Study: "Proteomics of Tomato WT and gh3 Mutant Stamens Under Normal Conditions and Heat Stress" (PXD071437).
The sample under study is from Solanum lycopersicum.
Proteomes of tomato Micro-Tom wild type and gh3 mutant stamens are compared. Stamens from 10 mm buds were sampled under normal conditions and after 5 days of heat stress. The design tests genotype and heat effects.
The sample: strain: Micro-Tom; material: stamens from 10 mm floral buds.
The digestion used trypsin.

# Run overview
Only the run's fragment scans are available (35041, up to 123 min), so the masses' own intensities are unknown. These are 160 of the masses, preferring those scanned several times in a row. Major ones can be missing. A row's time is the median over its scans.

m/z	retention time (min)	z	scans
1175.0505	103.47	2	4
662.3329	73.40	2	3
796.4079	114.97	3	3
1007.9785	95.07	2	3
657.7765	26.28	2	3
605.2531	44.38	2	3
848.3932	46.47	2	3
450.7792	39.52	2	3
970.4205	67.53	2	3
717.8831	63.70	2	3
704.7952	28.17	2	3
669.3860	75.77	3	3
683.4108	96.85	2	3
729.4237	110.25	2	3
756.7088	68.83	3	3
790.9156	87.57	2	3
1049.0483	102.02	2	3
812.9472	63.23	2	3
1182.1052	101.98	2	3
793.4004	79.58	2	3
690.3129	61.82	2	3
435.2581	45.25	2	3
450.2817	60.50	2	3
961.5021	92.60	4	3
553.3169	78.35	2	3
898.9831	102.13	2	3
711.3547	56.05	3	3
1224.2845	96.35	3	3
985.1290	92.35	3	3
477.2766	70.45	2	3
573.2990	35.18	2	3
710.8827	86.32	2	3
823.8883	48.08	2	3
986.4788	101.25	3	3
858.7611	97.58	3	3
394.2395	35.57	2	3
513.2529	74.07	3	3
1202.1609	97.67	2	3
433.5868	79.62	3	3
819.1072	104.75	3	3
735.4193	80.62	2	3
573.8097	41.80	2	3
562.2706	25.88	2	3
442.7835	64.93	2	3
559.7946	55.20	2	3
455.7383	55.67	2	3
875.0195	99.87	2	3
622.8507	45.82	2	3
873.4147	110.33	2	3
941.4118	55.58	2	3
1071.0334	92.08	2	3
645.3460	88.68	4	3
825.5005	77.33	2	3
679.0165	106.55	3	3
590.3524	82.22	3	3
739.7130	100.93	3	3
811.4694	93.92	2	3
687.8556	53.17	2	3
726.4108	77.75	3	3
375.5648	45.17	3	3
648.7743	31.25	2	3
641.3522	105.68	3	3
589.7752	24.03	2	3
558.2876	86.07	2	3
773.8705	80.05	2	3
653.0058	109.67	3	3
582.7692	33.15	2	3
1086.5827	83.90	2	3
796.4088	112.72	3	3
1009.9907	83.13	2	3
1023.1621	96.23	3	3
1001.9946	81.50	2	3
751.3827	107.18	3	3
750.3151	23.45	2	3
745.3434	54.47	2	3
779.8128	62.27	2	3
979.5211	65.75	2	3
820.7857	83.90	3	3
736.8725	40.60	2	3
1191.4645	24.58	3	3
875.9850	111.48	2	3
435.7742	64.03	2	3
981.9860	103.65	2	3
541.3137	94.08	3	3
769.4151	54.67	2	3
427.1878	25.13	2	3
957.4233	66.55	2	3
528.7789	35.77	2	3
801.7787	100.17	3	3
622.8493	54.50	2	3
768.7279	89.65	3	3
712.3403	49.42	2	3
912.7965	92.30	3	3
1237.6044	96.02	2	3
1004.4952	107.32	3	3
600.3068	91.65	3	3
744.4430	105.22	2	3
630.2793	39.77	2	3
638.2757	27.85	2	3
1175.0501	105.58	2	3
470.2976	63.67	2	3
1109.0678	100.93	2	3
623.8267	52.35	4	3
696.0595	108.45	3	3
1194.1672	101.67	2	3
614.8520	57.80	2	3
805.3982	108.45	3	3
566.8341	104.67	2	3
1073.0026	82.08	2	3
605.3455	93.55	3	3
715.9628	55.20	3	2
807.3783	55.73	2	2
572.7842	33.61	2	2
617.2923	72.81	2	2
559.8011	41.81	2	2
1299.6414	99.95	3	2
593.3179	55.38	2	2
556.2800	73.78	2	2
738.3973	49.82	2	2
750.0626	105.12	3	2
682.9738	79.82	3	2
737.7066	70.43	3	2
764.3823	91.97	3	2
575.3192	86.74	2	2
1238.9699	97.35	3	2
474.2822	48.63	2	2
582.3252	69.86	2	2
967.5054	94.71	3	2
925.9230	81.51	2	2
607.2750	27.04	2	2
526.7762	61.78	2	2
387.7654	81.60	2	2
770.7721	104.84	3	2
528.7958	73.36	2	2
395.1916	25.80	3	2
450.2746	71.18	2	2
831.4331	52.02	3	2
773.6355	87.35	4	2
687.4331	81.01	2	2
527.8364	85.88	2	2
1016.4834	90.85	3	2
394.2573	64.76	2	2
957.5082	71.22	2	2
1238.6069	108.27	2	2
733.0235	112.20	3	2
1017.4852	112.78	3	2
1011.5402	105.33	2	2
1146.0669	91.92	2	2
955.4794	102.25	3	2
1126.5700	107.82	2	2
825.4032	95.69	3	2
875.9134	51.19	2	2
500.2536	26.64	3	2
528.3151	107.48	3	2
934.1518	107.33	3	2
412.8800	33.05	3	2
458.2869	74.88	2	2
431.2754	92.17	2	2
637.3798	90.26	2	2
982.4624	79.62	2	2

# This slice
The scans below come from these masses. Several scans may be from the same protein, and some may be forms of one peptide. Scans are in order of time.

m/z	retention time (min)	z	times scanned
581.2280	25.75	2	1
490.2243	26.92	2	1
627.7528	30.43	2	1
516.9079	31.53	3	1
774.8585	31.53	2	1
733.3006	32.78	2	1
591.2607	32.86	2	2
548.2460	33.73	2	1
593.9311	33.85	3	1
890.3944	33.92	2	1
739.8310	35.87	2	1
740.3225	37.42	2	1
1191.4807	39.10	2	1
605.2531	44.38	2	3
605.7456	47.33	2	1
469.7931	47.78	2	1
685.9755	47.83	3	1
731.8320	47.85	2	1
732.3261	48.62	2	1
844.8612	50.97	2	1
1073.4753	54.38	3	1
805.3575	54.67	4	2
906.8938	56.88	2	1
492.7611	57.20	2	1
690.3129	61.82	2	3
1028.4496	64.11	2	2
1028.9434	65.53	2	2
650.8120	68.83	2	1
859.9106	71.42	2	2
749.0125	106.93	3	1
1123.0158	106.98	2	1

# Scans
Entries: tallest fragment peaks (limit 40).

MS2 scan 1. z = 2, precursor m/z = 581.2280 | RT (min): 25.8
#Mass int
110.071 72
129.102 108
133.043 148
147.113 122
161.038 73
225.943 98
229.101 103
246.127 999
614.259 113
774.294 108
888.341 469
Proposed sequence: C[+57.0215]INC[+57.0215]C[+57.0215]SGYK [99%]
Ions assigned:
246.127  a2
888.341  y7
133.043  a1
147.113  y1
614.259  y5
774.294  y6
129.102  y1-H2O

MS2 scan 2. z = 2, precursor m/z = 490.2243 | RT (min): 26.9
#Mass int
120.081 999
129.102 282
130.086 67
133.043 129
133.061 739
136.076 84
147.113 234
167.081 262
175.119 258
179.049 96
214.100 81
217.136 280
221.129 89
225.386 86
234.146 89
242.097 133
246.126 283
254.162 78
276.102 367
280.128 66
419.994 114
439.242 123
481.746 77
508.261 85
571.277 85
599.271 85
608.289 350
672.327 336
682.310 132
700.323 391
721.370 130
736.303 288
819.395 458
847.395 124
Proposed sequence: RPNAC[+57.0215]TFN [98%]
Ions assigned:
120.081  imm(F)
133.061  y1
819.395  a7
700.323  b6
672.327  a6
682.310  b6-H2O
133.043  imm(C(cam))
847.395  b7
439.242  b4
571.277  a5
599.271  b5
254.162  b2
280.128  y2

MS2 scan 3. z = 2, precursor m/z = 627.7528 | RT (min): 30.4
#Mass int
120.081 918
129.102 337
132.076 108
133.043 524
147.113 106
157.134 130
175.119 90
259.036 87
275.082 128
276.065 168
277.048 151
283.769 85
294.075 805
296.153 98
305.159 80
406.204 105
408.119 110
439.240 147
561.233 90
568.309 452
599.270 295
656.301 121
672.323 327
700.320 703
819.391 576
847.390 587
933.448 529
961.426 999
Against scan 2, this peptide measures about 275.06 Da heavier. The peaks in common include scan 2's b4, b5, b6 and b7. Shifted by that mass: that scan's y1 to 408.119 (y3 here).
Proposed sequence: RPNAC[+57.0215]TFNC[+57.0215]D [99%]
Ions assigned:
961.426  b8
120.081  imm(F)
294.075  y2
700.320  b6
847.390  b7
819.391  a7
133.043  imm(C(cam))
672.323  a6
599.270  b5
276.065  y2-H2O
439.240  b4
275.082  int. NC[+57.0215]
408.119  y3
561.233  b9²⁺

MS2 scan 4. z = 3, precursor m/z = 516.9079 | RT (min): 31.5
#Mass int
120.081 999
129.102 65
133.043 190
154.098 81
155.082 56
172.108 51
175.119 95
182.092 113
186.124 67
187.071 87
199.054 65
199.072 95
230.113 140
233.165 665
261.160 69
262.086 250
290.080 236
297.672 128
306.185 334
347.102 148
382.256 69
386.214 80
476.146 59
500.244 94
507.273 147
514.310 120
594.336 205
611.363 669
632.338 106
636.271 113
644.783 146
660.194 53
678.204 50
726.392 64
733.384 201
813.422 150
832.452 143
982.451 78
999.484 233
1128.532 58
Proposed sequence: FIC[+57.0215]EGESDPKRPN [99%]
Ions assigned:
120.081  imm(F)
611.363  y5
233.165  a2
306.185  y5²⁺
262.086  int. C[+57.0215]E-CO
290.080  int. C[+57.0215]E
999.484  y9
594.336  y5-NH3
133.043  imm(C(cam))
813.422  y7
347.102  int. C[+57.0215]EG
644.783  y11²⁺
230.113  y2
297.672  y5-NH3²⁺
514.310  y4
636.271  y11-NH3²⁺
500.244  y9²⁺
187.071  int. EG
386.214  y3
982.451  y9-NH3
261.160  b2
382.256  int. PKR
726.392  y6
476.146  int. C[+57.0215]EGE
1128.532  y10

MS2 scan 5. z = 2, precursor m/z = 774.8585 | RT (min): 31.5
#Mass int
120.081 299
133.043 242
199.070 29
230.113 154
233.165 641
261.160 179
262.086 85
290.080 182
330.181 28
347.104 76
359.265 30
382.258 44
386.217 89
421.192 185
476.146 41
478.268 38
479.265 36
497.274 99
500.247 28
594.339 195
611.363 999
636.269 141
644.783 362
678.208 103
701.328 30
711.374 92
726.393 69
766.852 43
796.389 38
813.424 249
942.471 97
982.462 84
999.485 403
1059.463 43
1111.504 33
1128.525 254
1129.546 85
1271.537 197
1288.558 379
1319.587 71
Same neutral mass as scan 4, at another charge and at about the same time. Recurring here: that scan's y3, y5, y6, y7, y9, y9²⁺, y10 and y11²⁺.
Proposed sequence: FIC[+57.0215]EGESDPKRPN [99%]
Ions assigned:
611.363  y5
233.165  a2
999.485  y9
1288.558  y11
644.783  y11²⁺
120.081  imm(F)
1128.525  y10
813.424  y7
133.043  imm(C(cam))
1271.537  y11-NH3
594.339  y5-NH3
421.192  b3
290.080  int. C[+57.0215]E
261.160  b2
230.113  y2
636.269  y11-NH3²⁺
942.471  y8
386.217  y3
262.086  int. C[+57.0215]E-CO
982.462  y9-NH3
347.104  int. C[+57.0215]EG
726.393  y6
382.258  int. PKR
476.146  int. C[+57.0215]EGE
796.389  y7-NH3
1111.504  y10-NH3
701.328  y12²⁺
500.247  y9²⁺

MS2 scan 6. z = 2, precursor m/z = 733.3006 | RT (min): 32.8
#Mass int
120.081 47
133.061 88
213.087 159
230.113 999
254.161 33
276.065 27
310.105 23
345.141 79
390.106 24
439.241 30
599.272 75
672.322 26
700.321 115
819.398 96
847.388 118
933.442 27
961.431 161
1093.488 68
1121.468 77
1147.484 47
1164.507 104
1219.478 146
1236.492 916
Compared with scan 3, this peptide measures about 211.10 Da heavier. The peaks in common include that scan's b4, b5, b6, b7 and b8.
Proposed sequence: RPNAC[+57.0215]TFNC[+57.0215]DPN [99%]
Ions assigned:
230.113  y2
1236.492  b10
961.431  b8
213.087  y2-NH3
847.388  b7
700.321  b6
819.398  a7
133.061  y1
345.141  y3
1121.468  b9
599.272  b5
120.081  imm(F)
254.161  b2
439.241  b4
933.442  a8
276.065  int. C[+57.0215]D
672.322  a6
390.106  int. NC[+57.0215]D

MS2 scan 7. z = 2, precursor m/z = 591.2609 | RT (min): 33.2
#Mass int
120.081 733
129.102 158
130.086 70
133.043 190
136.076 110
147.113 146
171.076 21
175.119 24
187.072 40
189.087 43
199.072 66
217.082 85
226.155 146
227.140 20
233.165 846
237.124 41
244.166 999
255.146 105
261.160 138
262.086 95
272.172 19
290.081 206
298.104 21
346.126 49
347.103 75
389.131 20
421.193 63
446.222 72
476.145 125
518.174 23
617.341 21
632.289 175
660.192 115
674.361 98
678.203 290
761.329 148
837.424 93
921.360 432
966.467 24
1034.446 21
Against scan 4, this peptide measures about 367.19 Da lighter. Shared peaks include that scan's b2. Moved by the same mass: scan 4's y4 to 147.113 (y1 here), y5 to 244.166 (y2 here), y7 to 446.222 (y4 here), y9 to 632.289 (y6 here), y10 to 761.329 (y7 here).
Proposed sequence: FIC[+57.0215]EGESDPK [99%]
Ions assigned:
244.166  y2
233.165  a2
120.081  imm(F)
921.360  y8
290.081  int. C[+57.0215]E
133.043  imm(C(cam))
632.289  y6
129.102  y1-H2O
761.329  y7
147.113  y1
226.155  y2-H2O
261.160  b2
476.145  int. C[+57.0215]EGE
262.086  int. C[+57.0215]E-CO
217.082  int. ES
347.103  int. C[+57.0215]EG
446.222  y4
130.086  y1-NH3
199.072  int. ES-H2O
421.193  b3
189.087  int. ES-CO
187.072  int. EG
1034.446  y9
389.131  int. GESD
227.140  y2-NH3

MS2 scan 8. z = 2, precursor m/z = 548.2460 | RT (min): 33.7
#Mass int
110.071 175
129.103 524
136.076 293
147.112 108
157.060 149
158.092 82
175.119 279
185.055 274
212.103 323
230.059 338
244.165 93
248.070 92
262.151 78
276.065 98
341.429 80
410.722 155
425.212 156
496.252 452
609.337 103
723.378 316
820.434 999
Proposed sequence: C[+57.0215]DPNIAYSR [99%]
Ions assigned:
820.434  y7
496.252  y4
212.103  int. PN
723.378  y6
136.076  imm(Y)
175.119  y1
425.212  y3
410.722  y7²⁺
609.337  y5
276.065  b2
248.070  a2
158.092  y1-NH3
262.151  y2

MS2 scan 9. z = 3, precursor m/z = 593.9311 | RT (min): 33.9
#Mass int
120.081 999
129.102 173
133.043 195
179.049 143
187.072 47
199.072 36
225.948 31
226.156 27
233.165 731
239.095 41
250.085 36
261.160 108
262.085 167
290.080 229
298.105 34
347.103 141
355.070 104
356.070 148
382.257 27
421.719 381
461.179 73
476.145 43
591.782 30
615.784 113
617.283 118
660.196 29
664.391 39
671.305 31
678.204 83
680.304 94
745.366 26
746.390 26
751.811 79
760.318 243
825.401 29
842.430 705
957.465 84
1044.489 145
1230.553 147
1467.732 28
Compared with scan 5, this peptide measures about 231.07 Da heavier. The peaks in common include scan 5's b2. Shifted by that mass: scan 5's y2 to 461.179 (y4 here), y3 to 617.283 (y5 here), y5 to 842.430 (y7 here), y6 to 957.465 (y8 here), y7 to 1044.489 (y9 here).
Proposed sequence: FIC[+57.0215]EGESDPKRPNAC[+57.0215] [99%]
Ions assigned:
120.081  imm(F)
233.165  a2
842.430  y7
421.719  y7²⁺
760.318  y13²⁺
290.080  int. C[+57.0215]E
133.043  imm(C(cam))
262.085  int. C[+57.0215]E-CO
1230.553  y11
1044.489  y9
179.049  y1
347.103  y3-NH3
617.283  y5
615.784  y11²⁺
261.160  b2
680.304  y12²⁺
957.465  y8
751.811  y13-NH3²⁺
461.179  y4
187.072  int. EG
476.145  int. C[+57.0215]EGE
664.391  int. PKRPNA
250.085  y2
671.305  y12-H2O²⁺
825.401  y7-NH3
382.257  int. PKR
226.156  int. PK

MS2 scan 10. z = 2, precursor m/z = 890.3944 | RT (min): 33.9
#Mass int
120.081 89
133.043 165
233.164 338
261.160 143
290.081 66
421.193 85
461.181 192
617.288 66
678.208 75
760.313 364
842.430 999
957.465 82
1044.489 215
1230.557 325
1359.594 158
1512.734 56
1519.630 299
The same neutral mass as scan 9, in a different charge state and at about the same time. Recurring here: scan 9's b2, y4, y5, y7, y8, y9, y11 and y13²⁺.
Proposed sequence: FIC[+57.0215]EGESDPKRPNAC[+57.0215] [99%]
Ions assigned:
842.430  y7
760.313  y13²⁺
233.164  a2
1230.557  y11
1519.630  y13
1044.489  y9
461.181  y4
133.043  imm(C(cam))
1359.594  y12
261.160  b2
120.081  imm(F)
421.193  b3
957.465  y8
617.288  y5
290.081  int. C[+57.0215]E

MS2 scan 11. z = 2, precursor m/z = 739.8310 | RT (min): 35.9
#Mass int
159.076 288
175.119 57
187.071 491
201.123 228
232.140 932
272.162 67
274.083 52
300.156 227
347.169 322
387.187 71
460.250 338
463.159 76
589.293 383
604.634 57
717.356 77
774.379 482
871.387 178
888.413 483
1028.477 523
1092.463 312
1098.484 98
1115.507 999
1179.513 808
Proposed sequence: DAISGM[+15.9949]NGQELDGR [99%]
Ions assigned:
1115.507  y11-CH4SO
232.140  y2
1179.513  y11
1028.477  y10-CH4SO
187.071  b2
888.413  y8
774.379  y7
589.293  y5
460.250  y4
347.169  y3
1092.463  y10
159.076  a2
201.123  int. IS
300.156  b3
871.387  y8-NH3
717.356  y6
387.187  b4
272.162  a3
175.119  y1

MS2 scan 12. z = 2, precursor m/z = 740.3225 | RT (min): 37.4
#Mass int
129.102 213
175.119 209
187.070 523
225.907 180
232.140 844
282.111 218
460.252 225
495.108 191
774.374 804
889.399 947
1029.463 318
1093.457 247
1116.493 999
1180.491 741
Relative to scan 11, the neutral mass is about 0.98 Da heavier. The peaks in common include scan 11's b2, y1, y2, y4 and y7. Moved by the same mass: scan 11's y8 to 889.399, y10 to 1093.457, y11 to 1180.491.
Proposed sequence: DAISGM[+15.9949]N[+0.9840]GQELDGR [99%]
Ions assigned:
1116.493  y11-CH4SO
889.399  y8
232.140  y2
774.374  y7
1180.491  y11
187.070  b2
1029.463  y10-CH4SO
1093.457  y10
460.252  y4
175.119  y1

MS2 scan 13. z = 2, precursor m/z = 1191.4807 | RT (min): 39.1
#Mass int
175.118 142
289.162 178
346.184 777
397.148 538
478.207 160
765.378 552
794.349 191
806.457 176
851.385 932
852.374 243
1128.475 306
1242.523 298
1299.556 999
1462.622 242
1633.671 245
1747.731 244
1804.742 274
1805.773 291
Proposed sequence: EGGGGGYGGGGGGYGGGGGYGGGGGGYGGGR [90%]
Ions assigned:
1299.556  y17
851.385  y11
346.184  y4
397.148  b6-H2O
1128.475  y14
1242.523  y16
1804.742  y24
1633.671  y21
1747.731  y23
1462.622  y18
794.349  y10
289.162  y3
175.118  y1

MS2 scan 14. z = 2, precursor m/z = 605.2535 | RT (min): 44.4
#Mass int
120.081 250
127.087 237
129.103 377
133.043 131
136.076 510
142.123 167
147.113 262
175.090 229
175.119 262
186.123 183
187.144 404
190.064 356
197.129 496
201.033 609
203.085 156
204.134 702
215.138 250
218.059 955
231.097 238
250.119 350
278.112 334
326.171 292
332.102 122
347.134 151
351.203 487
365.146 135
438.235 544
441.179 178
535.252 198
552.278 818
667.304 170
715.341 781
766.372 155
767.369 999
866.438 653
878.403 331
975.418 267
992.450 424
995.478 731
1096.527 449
Proposed sequence: GC[+57.0215]NYYNSFGK [99%]
Ions assigned:
218.059  b2
552.278  y5
715.341  y6
204.134  y2
438.235  y4
136.076  imm(Y)
351.203  y3
992.450  y8
129.103  y1-H2O
190.064  a2
250.119  int. NY-CO
278.112  int. NY
878.403  y7
975.418  y8-NH3
147.113  y1
120.081  imm(F)
535.252  y5-NH3
186.123  y2-H2O
441.179  int. NYY
347.134  int. YNS-H2O
365.146  int. YNS
133.043  imm(C(cam))
332.102  b3

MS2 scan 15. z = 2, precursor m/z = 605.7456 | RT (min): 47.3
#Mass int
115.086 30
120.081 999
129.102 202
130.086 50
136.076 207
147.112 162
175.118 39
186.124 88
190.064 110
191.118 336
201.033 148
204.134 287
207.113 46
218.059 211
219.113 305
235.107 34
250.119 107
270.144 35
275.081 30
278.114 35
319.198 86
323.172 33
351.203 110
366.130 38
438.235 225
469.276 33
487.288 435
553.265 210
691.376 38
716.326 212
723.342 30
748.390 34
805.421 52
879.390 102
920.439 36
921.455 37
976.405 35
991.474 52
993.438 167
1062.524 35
Against scan 14, this peptide measures about 0.98 Da heavier. Recurring here: that scan's b2, y1, y2, y3 and y4. Moved by the same mass: that scan's y5 to 553.265, y6 to 716.326, y7 to 879.390, y8 to 993.438.
Proposed sequence: GC[+57.0215]NYYN[+0.9840]SFGK [99%]
Ions assigned:
120.081  imm(F)
204.134  y2
438.235  y4
716.326  y6
218.059  b2
553.265  y5
136.076  imm(Y)
129.102  y1-H2O
993.438  y8
147.112  y1
351.203  y3
190.064  a2
250.119  int. NY-CO
879.390  y7
186.124  y2-H2O
130.086  y1-NH3
207.113  int. SF-CO
366.130  int. YN[+0.9840]S
976.405  y8-NH3
278.114  int. NY
235.107  int. SF
275.081  int. C[+57.0215]N

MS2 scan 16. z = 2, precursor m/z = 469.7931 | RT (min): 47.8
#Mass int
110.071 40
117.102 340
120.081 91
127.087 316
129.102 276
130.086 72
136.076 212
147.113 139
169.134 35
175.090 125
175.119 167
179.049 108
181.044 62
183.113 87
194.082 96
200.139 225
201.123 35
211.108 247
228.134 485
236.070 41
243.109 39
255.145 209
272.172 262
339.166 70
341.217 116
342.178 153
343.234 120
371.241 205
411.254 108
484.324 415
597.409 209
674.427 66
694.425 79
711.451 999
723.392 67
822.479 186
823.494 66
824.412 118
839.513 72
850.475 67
Proposed sequence: VQNIIVPR [90%]
Ions assigned:
711.451  y6
228.134  b2
484.324  y4
272.172  y2
211.108  b2-NH3
200.139  a2
255.145  y2-NH3
597.409  y5
371.241  y3
822.479  y7-NH3
175.119  y1
342.178  b3
341.217  int. NII
694.425  y6-NH3
839.513  y7
243.109  int. QN

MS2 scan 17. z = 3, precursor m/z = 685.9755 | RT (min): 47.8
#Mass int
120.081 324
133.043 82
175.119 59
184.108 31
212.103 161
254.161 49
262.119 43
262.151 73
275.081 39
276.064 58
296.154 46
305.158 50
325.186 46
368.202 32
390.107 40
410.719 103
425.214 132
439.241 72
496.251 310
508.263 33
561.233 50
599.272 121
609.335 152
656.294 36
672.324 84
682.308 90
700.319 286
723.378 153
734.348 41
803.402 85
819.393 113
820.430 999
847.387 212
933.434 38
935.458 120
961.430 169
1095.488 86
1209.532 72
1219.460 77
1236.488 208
Relative to scan 6, the neutral mass is about 590.32 Da heavier. The peaks in common include that scan's b2, b4, b5, b6, b7, b8 and b10. Shifted by that mass: that scan's y1 to 723.378 (y6 here), y2 to 820.430 (y7 here), y3 to 935.458 (y8 here).
Proposed sequence: RPNAC[+57.0215]TFNC[+57.0215]DPNIAYSR [99%]
Ions assigned:
820.430  y7
120.081  imm(F)
496.251  y4
700.319  b6
847.387  b7
1236.488  b10
961.430  b8
212.103  int. PN
723.378  y6
609.335  y5
425.214  y3
599.272  b5
935.458  y8
819.393  a7
410.719  y7²⁺
682.308  b6-H2O
1095.488  y9
803.402  y7-NH3
672.324  a6
133.043  imm(C(cam))
1219.460  b10-NH3
262.151  y2
439.241  b4
1209.532  y10
175.119  y1
276.064  int. C[+57.0215]D
561.233  b9²⁺
254.161  b2
325.186  int. PNI
262.119  int. FN
390.107  int. NC[+57.0215]D
275.081  int. NC[+57.0215]
933.434  a8
368.202  b3
184.108  int. PN-CO

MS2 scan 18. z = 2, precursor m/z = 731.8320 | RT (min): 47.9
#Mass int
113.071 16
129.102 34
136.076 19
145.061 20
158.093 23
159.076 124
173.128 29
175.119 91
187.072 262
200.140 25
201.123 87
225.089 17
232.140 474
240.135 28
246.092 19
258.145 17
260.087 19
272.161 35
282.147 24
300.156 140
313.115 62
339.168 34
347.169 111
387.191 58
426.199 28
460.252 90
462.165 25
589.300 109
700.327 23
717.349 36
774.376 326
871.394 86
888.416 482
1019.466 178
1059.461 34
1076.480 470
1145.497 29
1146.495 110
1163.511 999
Compared with scan 11, the neutral mass is about 16.00 Da lighter. Shared peaks include that scan's y1, y2, y3, y4, y5, y6, y7 and y8. Moved by the same mass: scan 11's y10 to 1076.480, y11 to 1163.511.
Proposed sequence: DAISGMNGQELDGR [99%]
Ions assigned:
1163.511  y11
888.416  y8
232.140  y2
1076.480  y10
774.376  y7
187.072  b2
1019.466  y9
300.156  b3
159.076  a2
347.169  y3
1146.495  y11-NH3
589.300  y5
175.119  y1
460.252  y4
201.123  int. IS
871.394  y8-NH3
387.191  b4
717.349  y6
272.161  a3
1059.461  y10-NH3
173.128  int. IS-CO
1145.497  y11-H2O
426.199  b5-H2O
240.135  int. ISG-H2O
282.147  b3-H2O
158.093  y1-NH3
700.327  y6-NH3
145.061  int. SG
246.092  int. MN
258.145  int. ISG

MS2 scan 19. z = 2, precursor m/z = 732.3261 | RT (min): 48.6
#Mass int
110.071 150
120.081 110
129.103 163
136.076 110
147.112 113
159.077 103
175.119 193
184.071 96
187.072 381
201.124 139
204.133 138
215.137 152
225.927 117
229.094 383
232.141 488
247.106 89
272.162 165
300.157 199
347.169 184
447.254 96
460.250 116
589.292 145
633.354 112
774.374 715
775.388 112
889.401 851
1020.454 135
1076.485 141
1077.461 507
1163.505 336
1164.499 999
Compared with scan 18, this peptide measures about 0.99 Da heavier. The peaks in common include scan 18's b2, b3, y1, y2, y3, y4, y5 and y7. Moved by the same mass: that scan's y8 to 889.401, y9 to 1020.454, y10 to 1077.461, y11 to 1164.499.
Proposed sequence: DAISGMN[+0.9840]GQELDGR [99%]
Ions assigned:
1164.499  y11
889.401  y8
774.374  y7
1077.461  y10
232.141  y2
187.072  b2
300.157  b3
175.119  y1
347.169  y3
272.162  a3
589.292  y5
201.124  int. IS
1020.454  y9
460.250  y4
159.077  a2

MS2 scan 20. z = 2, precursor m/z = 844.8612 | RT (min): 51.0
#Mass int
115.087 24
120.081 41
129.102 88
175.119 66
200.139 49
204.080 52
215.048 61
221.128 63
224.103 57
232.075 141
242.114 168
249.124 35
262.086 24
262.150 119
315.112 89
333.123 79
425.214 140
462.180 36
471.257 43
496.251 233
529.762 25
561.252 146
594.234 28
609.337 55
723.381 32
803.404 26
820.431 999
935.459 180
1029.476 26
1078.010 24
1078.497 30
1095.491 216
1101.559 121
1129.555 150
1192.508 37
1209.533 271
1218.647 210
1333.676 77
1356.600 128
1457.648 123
Against scan 17, the neutral mass is about 367.20 Da lighter. Shared peaks include that scan's y3, y4, y5, y6, y7, y8, y9 and y10. Shifted by that mass: scan 17's b5 to 232.075 (b2 here), b6 to 333.123 (b3 here), b8 to 594.234 (b5 here).
Proposed sequence: AC[+57.0215]TFNC[+57.0215]DPNIAYSR [99%]
Ions assigned:
820.431  y7
1209.533  y10
496.251  y4
1095.491  y9
935.459  y8
232.075  b2
425.214  y3
1356.600  y11
1457.648  y12
262.150  y2
315.112  b3-H2O
333.123  b3
175.119  y1
221.128  int. TF-CO
609.337  y5
204.080  a2
120.081  imm(F)
1192.508  y10-NH3
462.180  b4-H2O
249.124  int. TF
723.381  y6
594.234  b5
803.404  y7-NH3
262.086  int. C[+57.0215]T

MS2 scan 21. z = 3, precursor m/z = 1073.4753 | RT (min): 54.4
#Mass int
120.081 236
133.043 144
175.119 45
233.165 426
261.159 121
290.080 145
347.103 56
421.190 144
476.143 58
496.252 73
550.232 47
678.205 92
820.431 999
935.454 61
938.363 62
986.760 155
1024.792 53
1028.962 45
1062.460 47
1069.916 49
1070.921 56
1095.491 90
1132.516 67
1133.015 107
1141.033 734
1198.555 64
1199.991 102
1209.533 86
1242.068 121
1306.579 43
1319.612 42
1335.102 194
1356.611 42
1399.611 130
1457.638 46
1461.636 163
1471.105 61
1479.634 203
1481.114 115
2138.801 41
Relative to scan 17, this peptide measures about 1162.50 Da heavier. The peaks in common include scan 17's y1, y4, y7, y8, y9 and y10.
Proposed sequence: FIC[+57.0215]EGESDPKRPNAC[+57.0215]TFNC[+57.0215]DPNIAYSR [99%]
Ions assigned:
820.431  y7
1141.033  y19²⁺
233.165  a2
120.081  imm(F)
1479.634  y25²⁺
1335.102  y23²⁺
986.760  y25³⁺
290.080  int. C[+57.0215]E
421.190  b3
133.043  imm(C(cam))
1399.611  y24²⁺
1242.068  y21²⁺
261.159  b2
1133.015  y19-NH3²⁺ M+1
1199.991  b20²⁺
1095.491  y9
1209.533  y10
496.252  y4
1132.516  y19-NH3²⁺
1198.555  y20²⁺
938.363  b8
1471.105  y25-NH3²⁺
935.454  y8
476.143  int. C[+57.0215]EGE
347.103  int. C[+57.0215]EG
550.232  b4
1062.460  b18²⁺
1457.638  y12
175.119  y1
1306.579  y22²⁺
1319.612  b11
1356.611  y11

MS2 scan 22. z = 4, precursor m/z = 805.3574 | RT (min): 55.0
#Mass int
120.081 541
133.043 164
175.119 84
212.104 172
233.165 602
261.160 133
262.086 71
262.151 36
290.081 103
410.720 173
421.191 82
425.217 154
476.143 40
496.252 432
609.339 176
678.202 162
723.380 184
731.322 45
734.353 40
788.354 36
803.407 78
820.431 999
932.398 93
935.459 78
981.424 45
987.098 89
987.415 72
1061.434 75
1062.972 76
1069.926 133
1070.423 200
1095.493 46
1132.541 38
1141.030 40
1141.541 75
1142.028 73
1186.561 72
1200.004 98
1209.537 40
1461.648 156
Same neutral mass as scan 21, in a different charge state. Shared peaks include that scan's b20²⁺, y1, y4, y7, y8, y9, y10 and y19²⁺.
Proposed sequence: FIC[+57.0215]EGESDPKRPNAC[+57.0215]TFNC[+57.0215]DPNIAYSR [99%]
Ions assigned:
820.431  y7
233.165  a2
120.081  imm(F)
496.252  y4
723.380  y6
609.339  y5
410.720  y7²⁺
212.104  int. PN
133.043  imm(C(cam))
425.217  y3
261.160  b2
290.081  int. C[+57.0215]E
1200.004  b20²⁺
175.119  y1
421.191  b3
935.459  y8
803.407  y7-NH3
1141.541  y19²⁺ M+1
262.086  int. C[+57.0215]T
1095.493  y9
1209.537  y10
1141.030  y19²⁺
476.143  int. C[+57.0215]EGE
262.151  y2

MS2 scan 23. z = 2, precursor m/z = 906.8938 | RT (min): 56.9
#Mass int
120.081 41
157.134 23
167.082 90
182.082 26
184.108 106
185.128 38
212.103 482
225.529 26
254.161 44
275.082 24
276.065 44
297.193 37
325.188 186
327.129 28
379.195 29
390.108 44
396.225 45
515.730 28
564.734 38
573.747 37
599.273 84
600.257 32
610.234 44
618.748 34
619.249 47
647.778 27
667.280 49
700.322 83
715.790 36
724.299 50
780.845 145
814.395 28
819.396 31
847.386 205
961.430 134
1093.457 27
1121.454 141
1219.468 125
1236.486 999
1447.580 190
Compared with scan 17, this peptide measures about 243.13 Da lighter. Shared peaks include that scan's b2, b5, b6, b7, b8 and b10. Moved by the same mass: that scan's y3 to 182.082 (y1 here).
Proposed sequence: RPNAC[+57.0215]TFNC[+57.0215]DPNIAY [99%]
Ions assigned:
1236.486  b10
212.103  int. PN
847.386  b7
1447.580  b12
325.188  int. PNI
780.845  b13²⁺
1121.454  b9
961.430  b8
1219.468  b10-NH3
184.108  int. PN-CO
599.273  b5
700.322  b6
724.299  b12²⁺
667.280  b11²⁺
619.249  b10²⁺ M+1
396.225  int. PNIA
390.108  int. NC[+57.0215]D
254.161  b2
610.234  b10-NH3²⁺
276.065  int. C[+57.0215]D
120.081  imm(F)
185.128  int. IA
715.790  b12-NH3²⁺
618.748  b10²⁺
819.396  a7
327.129  int. DPN
182.082  y1
275.082  int. NC[+57.0215]
157.134  int. IA-CO

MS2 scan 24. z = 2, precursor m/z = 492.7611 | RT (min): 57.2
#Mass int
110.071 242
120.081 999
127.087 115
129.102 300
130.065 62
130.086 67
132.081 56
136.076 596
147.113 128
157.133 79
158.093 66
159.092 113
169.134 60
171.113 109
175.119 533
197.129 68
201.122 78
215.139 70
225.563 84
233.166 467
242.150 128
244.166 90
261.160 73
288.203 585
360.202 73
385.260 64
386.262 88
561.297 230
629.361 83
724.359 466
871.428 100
Proposed sequence: LFYASDIR [99%]
Ions assigned:
120.081  imm(F)
136.076  imm(Y)
288.203  y2
175.119  y1
233.166  a2
724.359  y6
561.297  y5
871.428  y7
261.160  b2
158.093  y1-NH3

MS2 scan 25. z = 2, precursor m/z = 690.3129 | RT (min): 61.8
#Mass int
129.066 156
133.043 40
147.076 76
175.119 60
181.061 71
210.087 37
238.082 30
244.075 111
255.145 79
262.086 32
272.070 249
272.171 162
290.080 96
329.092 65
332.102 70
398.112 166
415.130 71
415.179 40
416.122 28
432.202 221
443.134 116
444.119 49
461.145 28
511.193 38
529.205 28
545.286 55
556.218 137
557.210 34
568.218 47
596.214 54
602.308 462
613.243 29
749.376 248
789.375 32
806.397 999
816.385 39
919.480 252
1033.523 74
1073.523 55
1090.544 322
Proposed sequence: EC[+57.0215]GNLGFGIC[+57.0215]PR [99%]
Ions assigned:
806.397  y7
602.308  y5
1090.544  y10
919.480  y8
272.070  b2-H2O
749.376  y6
432.202  y3
272.171  y2
556.218  b5-H2O
443.134  b4-H2O
290.080  b2
255.145  y2-NH3
1033.523  y9
332.102  int. C[+57.0215]GN
329.092  b3-H2O
175.119  y1
545.286  y4
1073.523  y10-NH3
444.119  b4-NH3
415.179  y3-NH3
133.043  imm(C(cam))
262.086  a2
789.375  y7-NH3
613.243  b6-H2O
461.145  b4

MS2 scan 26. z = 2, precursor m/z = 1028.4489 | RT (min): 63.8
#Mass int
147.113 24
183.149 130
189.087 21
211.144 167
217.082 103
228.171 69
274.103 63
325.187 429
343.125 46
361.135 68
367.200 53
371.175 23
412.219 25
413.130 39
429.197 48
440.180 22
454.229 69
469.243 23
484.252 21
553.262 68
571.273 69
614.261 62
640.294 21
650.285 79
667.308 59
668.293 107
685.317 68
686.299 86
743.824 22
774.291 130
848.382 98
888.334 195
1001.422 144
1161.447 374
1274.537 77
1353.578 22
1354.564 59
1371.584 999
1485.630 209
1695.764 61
Relative to scan 1, the neutral mass is about 894.44 Da heavier. The peaks in common include that scan's y1, y5, y6 and y7.
Proposed sequence: SEGSPLNPIC[+57.0215]INC[+57.0215]C[+57.0215]SGYK [99%]
Ions assigned:
1371.584  y11
325.187  int. PLN
1161.447  y9
1485.630  y12
888.334  y7
211.144  int. PL
1001.422  y8
774.291  y6
183.149  int. PL-CO
668.293  b7-NH3
217.082  b2
848.382  y14²⁺
686.299  y11²⁺
1274.537  y10
454.229  y4
571.273  b6
361.135  b4
553.262  b6-H2O
685.317  b7
274.103  b3
614.261  y5
1695.764  y14
667.308  b7-H2O
1354.564  y11-NH3
367.200  y3
343.125  b4-H2O
412.219  int. SPLN
147.113  y1
371.175  int. PIC[+57.0215]
440.180  b5-H2O
1353.578  y11-H2O
189.087  a2

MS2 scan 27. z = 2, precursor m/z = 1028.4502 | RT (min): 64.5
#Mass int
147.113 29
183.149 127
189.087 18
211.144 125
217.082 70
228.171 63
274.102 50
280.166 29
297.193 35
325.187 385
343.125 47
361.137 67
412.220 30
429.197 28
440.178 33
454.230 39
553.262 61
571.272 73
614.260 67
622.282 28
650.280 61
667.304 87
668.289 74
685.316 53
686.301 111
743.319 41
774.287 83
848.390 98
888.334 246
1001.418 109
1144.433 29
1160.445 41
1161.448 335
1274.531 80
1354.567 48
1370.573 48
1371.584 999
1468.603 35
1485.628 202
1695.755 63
Same precursor as scan 26. The peaks in common include that scan's y8, y9, y10, y11, y11²⁺, y12, y14 and y14²⁺.
Proposed sequence: SEGSPLNPIC[+57.0215]INC[+57.0215]C[+57.0215]SGYK [99%]
Ions assigned:
1371.584  y11
325.187  int. PLN
1161.448  y9
888.334  y7
1485.628  y12
183.149  int. PL-CO
211.144  int. PL
686.301  y11²⁺
1001.418  y8
848.390  y14²⁺
667.304  b7-H2O
774.287  y6
1274.531  y10
668.289  b7-NH3
571.272  b6
217.082  b2
361.137  b4
614.260  y5
1695.755  y14
553.262  b6-H2O
685.316  b7
274.102  b3
1354.567  y11-NH3
343.125  b4-H2O
743.319  y12²⁺
454.230  y4
1468.603  y12-NH3
440.178  b5-H2O
412.220  int. SPLN
147.113  y1
189.087  a2

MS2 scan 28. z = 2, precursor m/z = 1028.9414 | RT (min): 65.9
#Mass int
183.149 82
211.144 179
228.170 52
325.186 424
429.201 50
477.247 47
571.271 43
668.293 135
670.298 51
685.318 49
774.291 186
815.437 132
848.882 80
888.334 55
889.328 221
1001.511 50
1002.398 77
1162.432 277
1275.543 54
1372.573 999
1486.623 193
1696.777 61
Against scan 27, this peptide measures about 0.98 Da heavier. Recurring here: that scan's b6, b7 and y6. Moved by the same mass: that scan's y7 to 889.328, y8 to 1002.398, y9 to 1162.432, y11 to 1372.573, y12 to 1486.623.
Proposed sequence: SEGSPLNPIC[+57.0215]IN[+0.9840]C[+57.0215]C[+57.0215]SGYK [90%]
Ions assigned:
1372.573  y11
325.186  int. PLN
1162.432  y9
889.328  y7
1486.623  y12
774.291  y6
211.144  int. PL
668.293  b7-NH3
183.149  int. PL-CO
848.882  y14²⁺
1002.398  y8
1696.777  y14
685.318  b7
571.271  b6

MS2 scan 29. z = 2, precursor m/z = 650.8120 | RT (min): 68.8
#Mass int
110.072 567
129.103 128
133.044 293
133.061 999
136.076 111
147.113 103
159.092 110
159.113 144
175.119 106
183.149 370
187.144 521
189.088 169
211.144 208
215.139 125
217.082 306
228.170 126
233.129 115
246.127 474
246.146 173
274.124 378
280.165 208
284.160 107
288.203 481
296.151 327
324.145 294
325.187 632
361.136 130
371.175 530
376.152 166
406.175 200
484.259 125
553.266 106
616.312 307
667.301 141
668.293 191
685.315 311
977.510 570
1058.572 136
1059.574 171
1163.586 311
Compared with scan 26, the neutral mass is about 755.27 Da lighter. Shared peaks include scan 26's b2, b4 and b7. Shifted by that mass: that scan's y7 to 133.061 (y1 here), y8 to 246.146 (y2 here), y9 to 406.175 (y3 here), y11 to 616.312 (y5 here).
Proposed sequence: SEGSPLNPIC[+57.0215]IN [99%]
Ions assigned:
133.061  y1
325.187  int. PLN
371.175  int. PIC[+57.0215]
685.315  b7
616.312  y5
217.082  b2
133.044  imm(C(cam))
406.175  y3
668.293  b7-NH3
246.146  y2
189.088  a2
667.301  b7-H2O
361.136  b4
484.259  int. PIC[+57.0215]I
553.266  b6-H2O

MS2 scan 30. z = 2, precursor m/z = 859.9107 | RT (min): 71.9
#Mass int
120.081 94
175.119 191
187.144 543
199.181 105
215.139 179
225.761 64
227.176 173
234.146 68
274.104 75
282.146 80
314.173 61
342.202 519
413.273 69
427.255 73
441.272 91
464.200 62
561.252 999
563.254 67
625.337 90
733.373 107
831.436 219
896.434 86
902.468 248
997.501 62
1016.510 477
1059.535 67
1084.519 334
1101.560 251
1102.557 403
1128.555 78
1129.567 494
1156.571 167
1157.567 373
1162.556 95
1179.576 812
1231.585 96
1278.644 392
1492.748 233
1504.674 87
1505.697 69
Proposed sequence: TLSDAFSTYGEVVDSK [90%]
Ions assigned:
187.144  a2
1084.519  y10
215.139  b2
733.373  y7
1231.585  y11
120.081  imm(F)
1504.674  y14
896.434  y8
234.146  y2
997.501  y9

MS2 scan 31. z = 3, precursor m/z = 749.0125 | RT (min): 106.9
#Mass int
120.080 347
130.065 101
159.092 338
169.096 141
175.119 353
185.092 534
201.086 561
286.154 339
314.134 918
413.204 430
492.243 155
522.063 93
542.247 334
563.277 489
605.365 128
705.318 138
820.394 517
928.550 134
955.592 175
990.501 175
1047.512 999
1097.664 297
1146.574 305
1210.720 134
Proposed sequence: [+42.0106]-AAEVEYSC[+57.0215]FVGGLAWATTDR [99%]
Ions assigned:
1047.512  y10
314.134  b3
201.086  int. AE
185.092  b2
820.394  y7
563.277  y5
413.204  b4
175.119  y1
120.080  imm(F)
159.092  imm(W)
542.247  b5
1146.574  y11
990.501  y9
492.243  y4
705.318  b6

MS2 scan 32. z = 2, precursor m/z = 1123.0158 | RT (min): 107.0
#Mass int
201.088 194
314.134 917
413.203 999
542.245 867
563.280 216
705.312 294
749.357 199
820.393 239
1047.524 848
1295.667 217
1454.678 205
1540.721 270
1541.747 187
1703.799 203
The same neutral mass as scan 31, in a different charge state and at about the same time. Shared peaks include scan 31's b3, b4, b5, b6, y5, y7 and y10.
Proposed sequence: [+42.0106]-AAEVEYSC[+57.0215]FVGGLAWATTDR [90%]
Ions assigned:
413.203  b4
314.134  b3
542.245  b5
1047.524  y10
705.312  b6
1540.721  y14
820.393  y7
563.280  y5
1703.799  y15
749.357  y6
201.088  int. AE

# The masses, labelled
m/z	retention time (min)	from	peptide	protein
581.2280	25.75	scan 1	C[+57.0215]INC[+57.0215]C[+57.0215]SGYK	Wound-induced proteinase inhibitor 2 (P05119)
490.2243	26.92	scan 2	RPNAC[+57.0215]TFN	Wound-induced proteinase inhibitor 2 (P05119)
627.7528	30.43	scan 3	RPNAC[+57.0215]TFNC[+57.0215]D	Wound-induced proteinase inhibitor 2 (P05119)
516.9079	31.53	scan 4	FIC[+57.0215]EGESDPKRPN	Wound-induced proteinase inhibitor 2 (P05119)
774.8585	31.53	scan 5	FIC[+57.0215]EGESDPKRPN	Wound-induced proteinase inhibitor 2 (P05119)
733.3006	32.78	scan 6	RPNAC[+57.0215]TFNC[+57.0215]DPN	Wound-induced proteinase inhibitor 2 (P05119)
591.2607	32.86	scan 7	FIC[+57.0215]EGESDPK	Wound-induced proteinase inhibitor 2 (P05119)
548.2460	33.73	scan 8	C[+57.0215]DPNIAYSR	Wound-induced proteinase inhibitor 2 (P05119)
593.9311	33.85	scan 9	FIC[+57.0215]EGESDPKRPNAC[+57.0215]	Wound-induced proteinase inhibitor 2 (P05119)
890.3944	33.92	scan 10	FIC[+57.0215]EGESDPKRPNAC[+57.0215]	Wound-induced proteinase inhibitor 2 (P05119)
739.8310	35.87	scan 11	DAISGM[+15.9949]NGQELDGR	GRP1
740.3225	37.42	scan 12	DAISGM[+15.9949]N[+0.9840]GQELDGR	GRP1
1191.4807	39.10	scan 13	EGGGGGYGGGGGGYGGGGGYGGGGGGYGGGR	GRP1
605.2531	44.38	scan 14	GC[+57.0215]NYYNSFGK	Wound-induced proteinase inhibitor 2 (P05119)
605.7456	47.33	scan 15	GC[+57.0215]NYYN[+0.9840]SFGK	Wound-induced proteinase inhibitor 2 (P05119)
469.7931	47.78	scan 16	VQNIIVPR	-
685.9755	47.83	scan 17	RPNAC[+57.0215]TFNC[+57.0215]DPNIAYSR	Wound-induced proteinase inhibitor 2 (P05119)
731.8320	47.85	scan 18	DAISGMNGQELDGR	GRP1
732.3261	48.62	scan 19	DAISGMN[+0.9840]GQELDGR	GRP1
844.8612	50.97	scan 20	AC[+57.0215]TFNC[+57.0215]DPNIAYSR	Wound-induced proteinase inhibitor 2 (P05119)
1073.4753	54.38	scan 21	FIC[+57.0215]EGESDPKRPNAC[+57.0215]TFNC[+57.0215]DPNIAYSR	Wound-induced proteinase inhibitor 2 (P05119)
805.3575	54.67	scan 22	FIC[+57.0215]EGESDPKRPNAC[+57.0215]TFNC[+57.0215]DPNIAYSR	Wound-induced proteinase inhibitor 2 (P05119)
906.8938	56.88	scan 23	RPNAC[+57.0215]TFNC[+57.0215]DPNIAY	Wound-induced proteinase inhibitor 2 (P05119)
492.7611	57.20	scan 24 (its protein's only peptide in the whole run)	LFYASDIR	Trafficking protein particle complex subunit 8 (A0A3Q7E881) (rests on one peptide)
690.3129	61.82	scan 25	EC[+57.0215]GNLGFGIC[+57.0215]PR	Wound-induced proteinase inhibitor 2 (P05119)
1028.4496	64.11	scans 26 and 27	SEGSPLNPIC[+57.0215]INC[+57.0215]C[+57.0215]SGYK	Wound-induced proteinase inhibitor 2 (P05119)
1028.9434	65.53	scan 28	SEGSPLNPIC[+57.0215]IN[+0.9840]C[+57.0215]C[+57.0215]SGYK	Wound-induced proteinase inhibitor 2 (P05119)
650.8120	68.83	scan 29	SEGSPLNPIC[+57.0215]IN	Wound-induced proteinase inhibitor 2 (P05119)
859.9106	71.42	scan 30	TLSDAFSTYGEVVDSK	GRP1
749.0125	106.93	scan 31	[+42.0106]-AAEVEYSC[+57.0215]FVGGLAWATTDR	GRP1
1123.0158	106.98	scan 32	[+42.0106]-AAEVEYSC[+57.0215]FVGGLAWATTDR	GRP1

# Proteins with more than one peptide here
- Scans 1, 2, 3, 4, 5, 6, 7, 8, 9, 10, 14, 15, 17, 20, 21, 22, 23, 25, 26, 27, 28 and 29: 16 peptides of Wound-induced proteinase inhibitor 2 (P05119). These scans cover residues 31-97 of its 148 residues.
- Scans 11, 12, 13, 18, 19, 30, 31 and 32: 4 peptides of Glycine rich RNA binding protein 1a (GRP1, L7Q568). These scans cover residues 2-37, 63-76 and 102-132 of its 164 residues.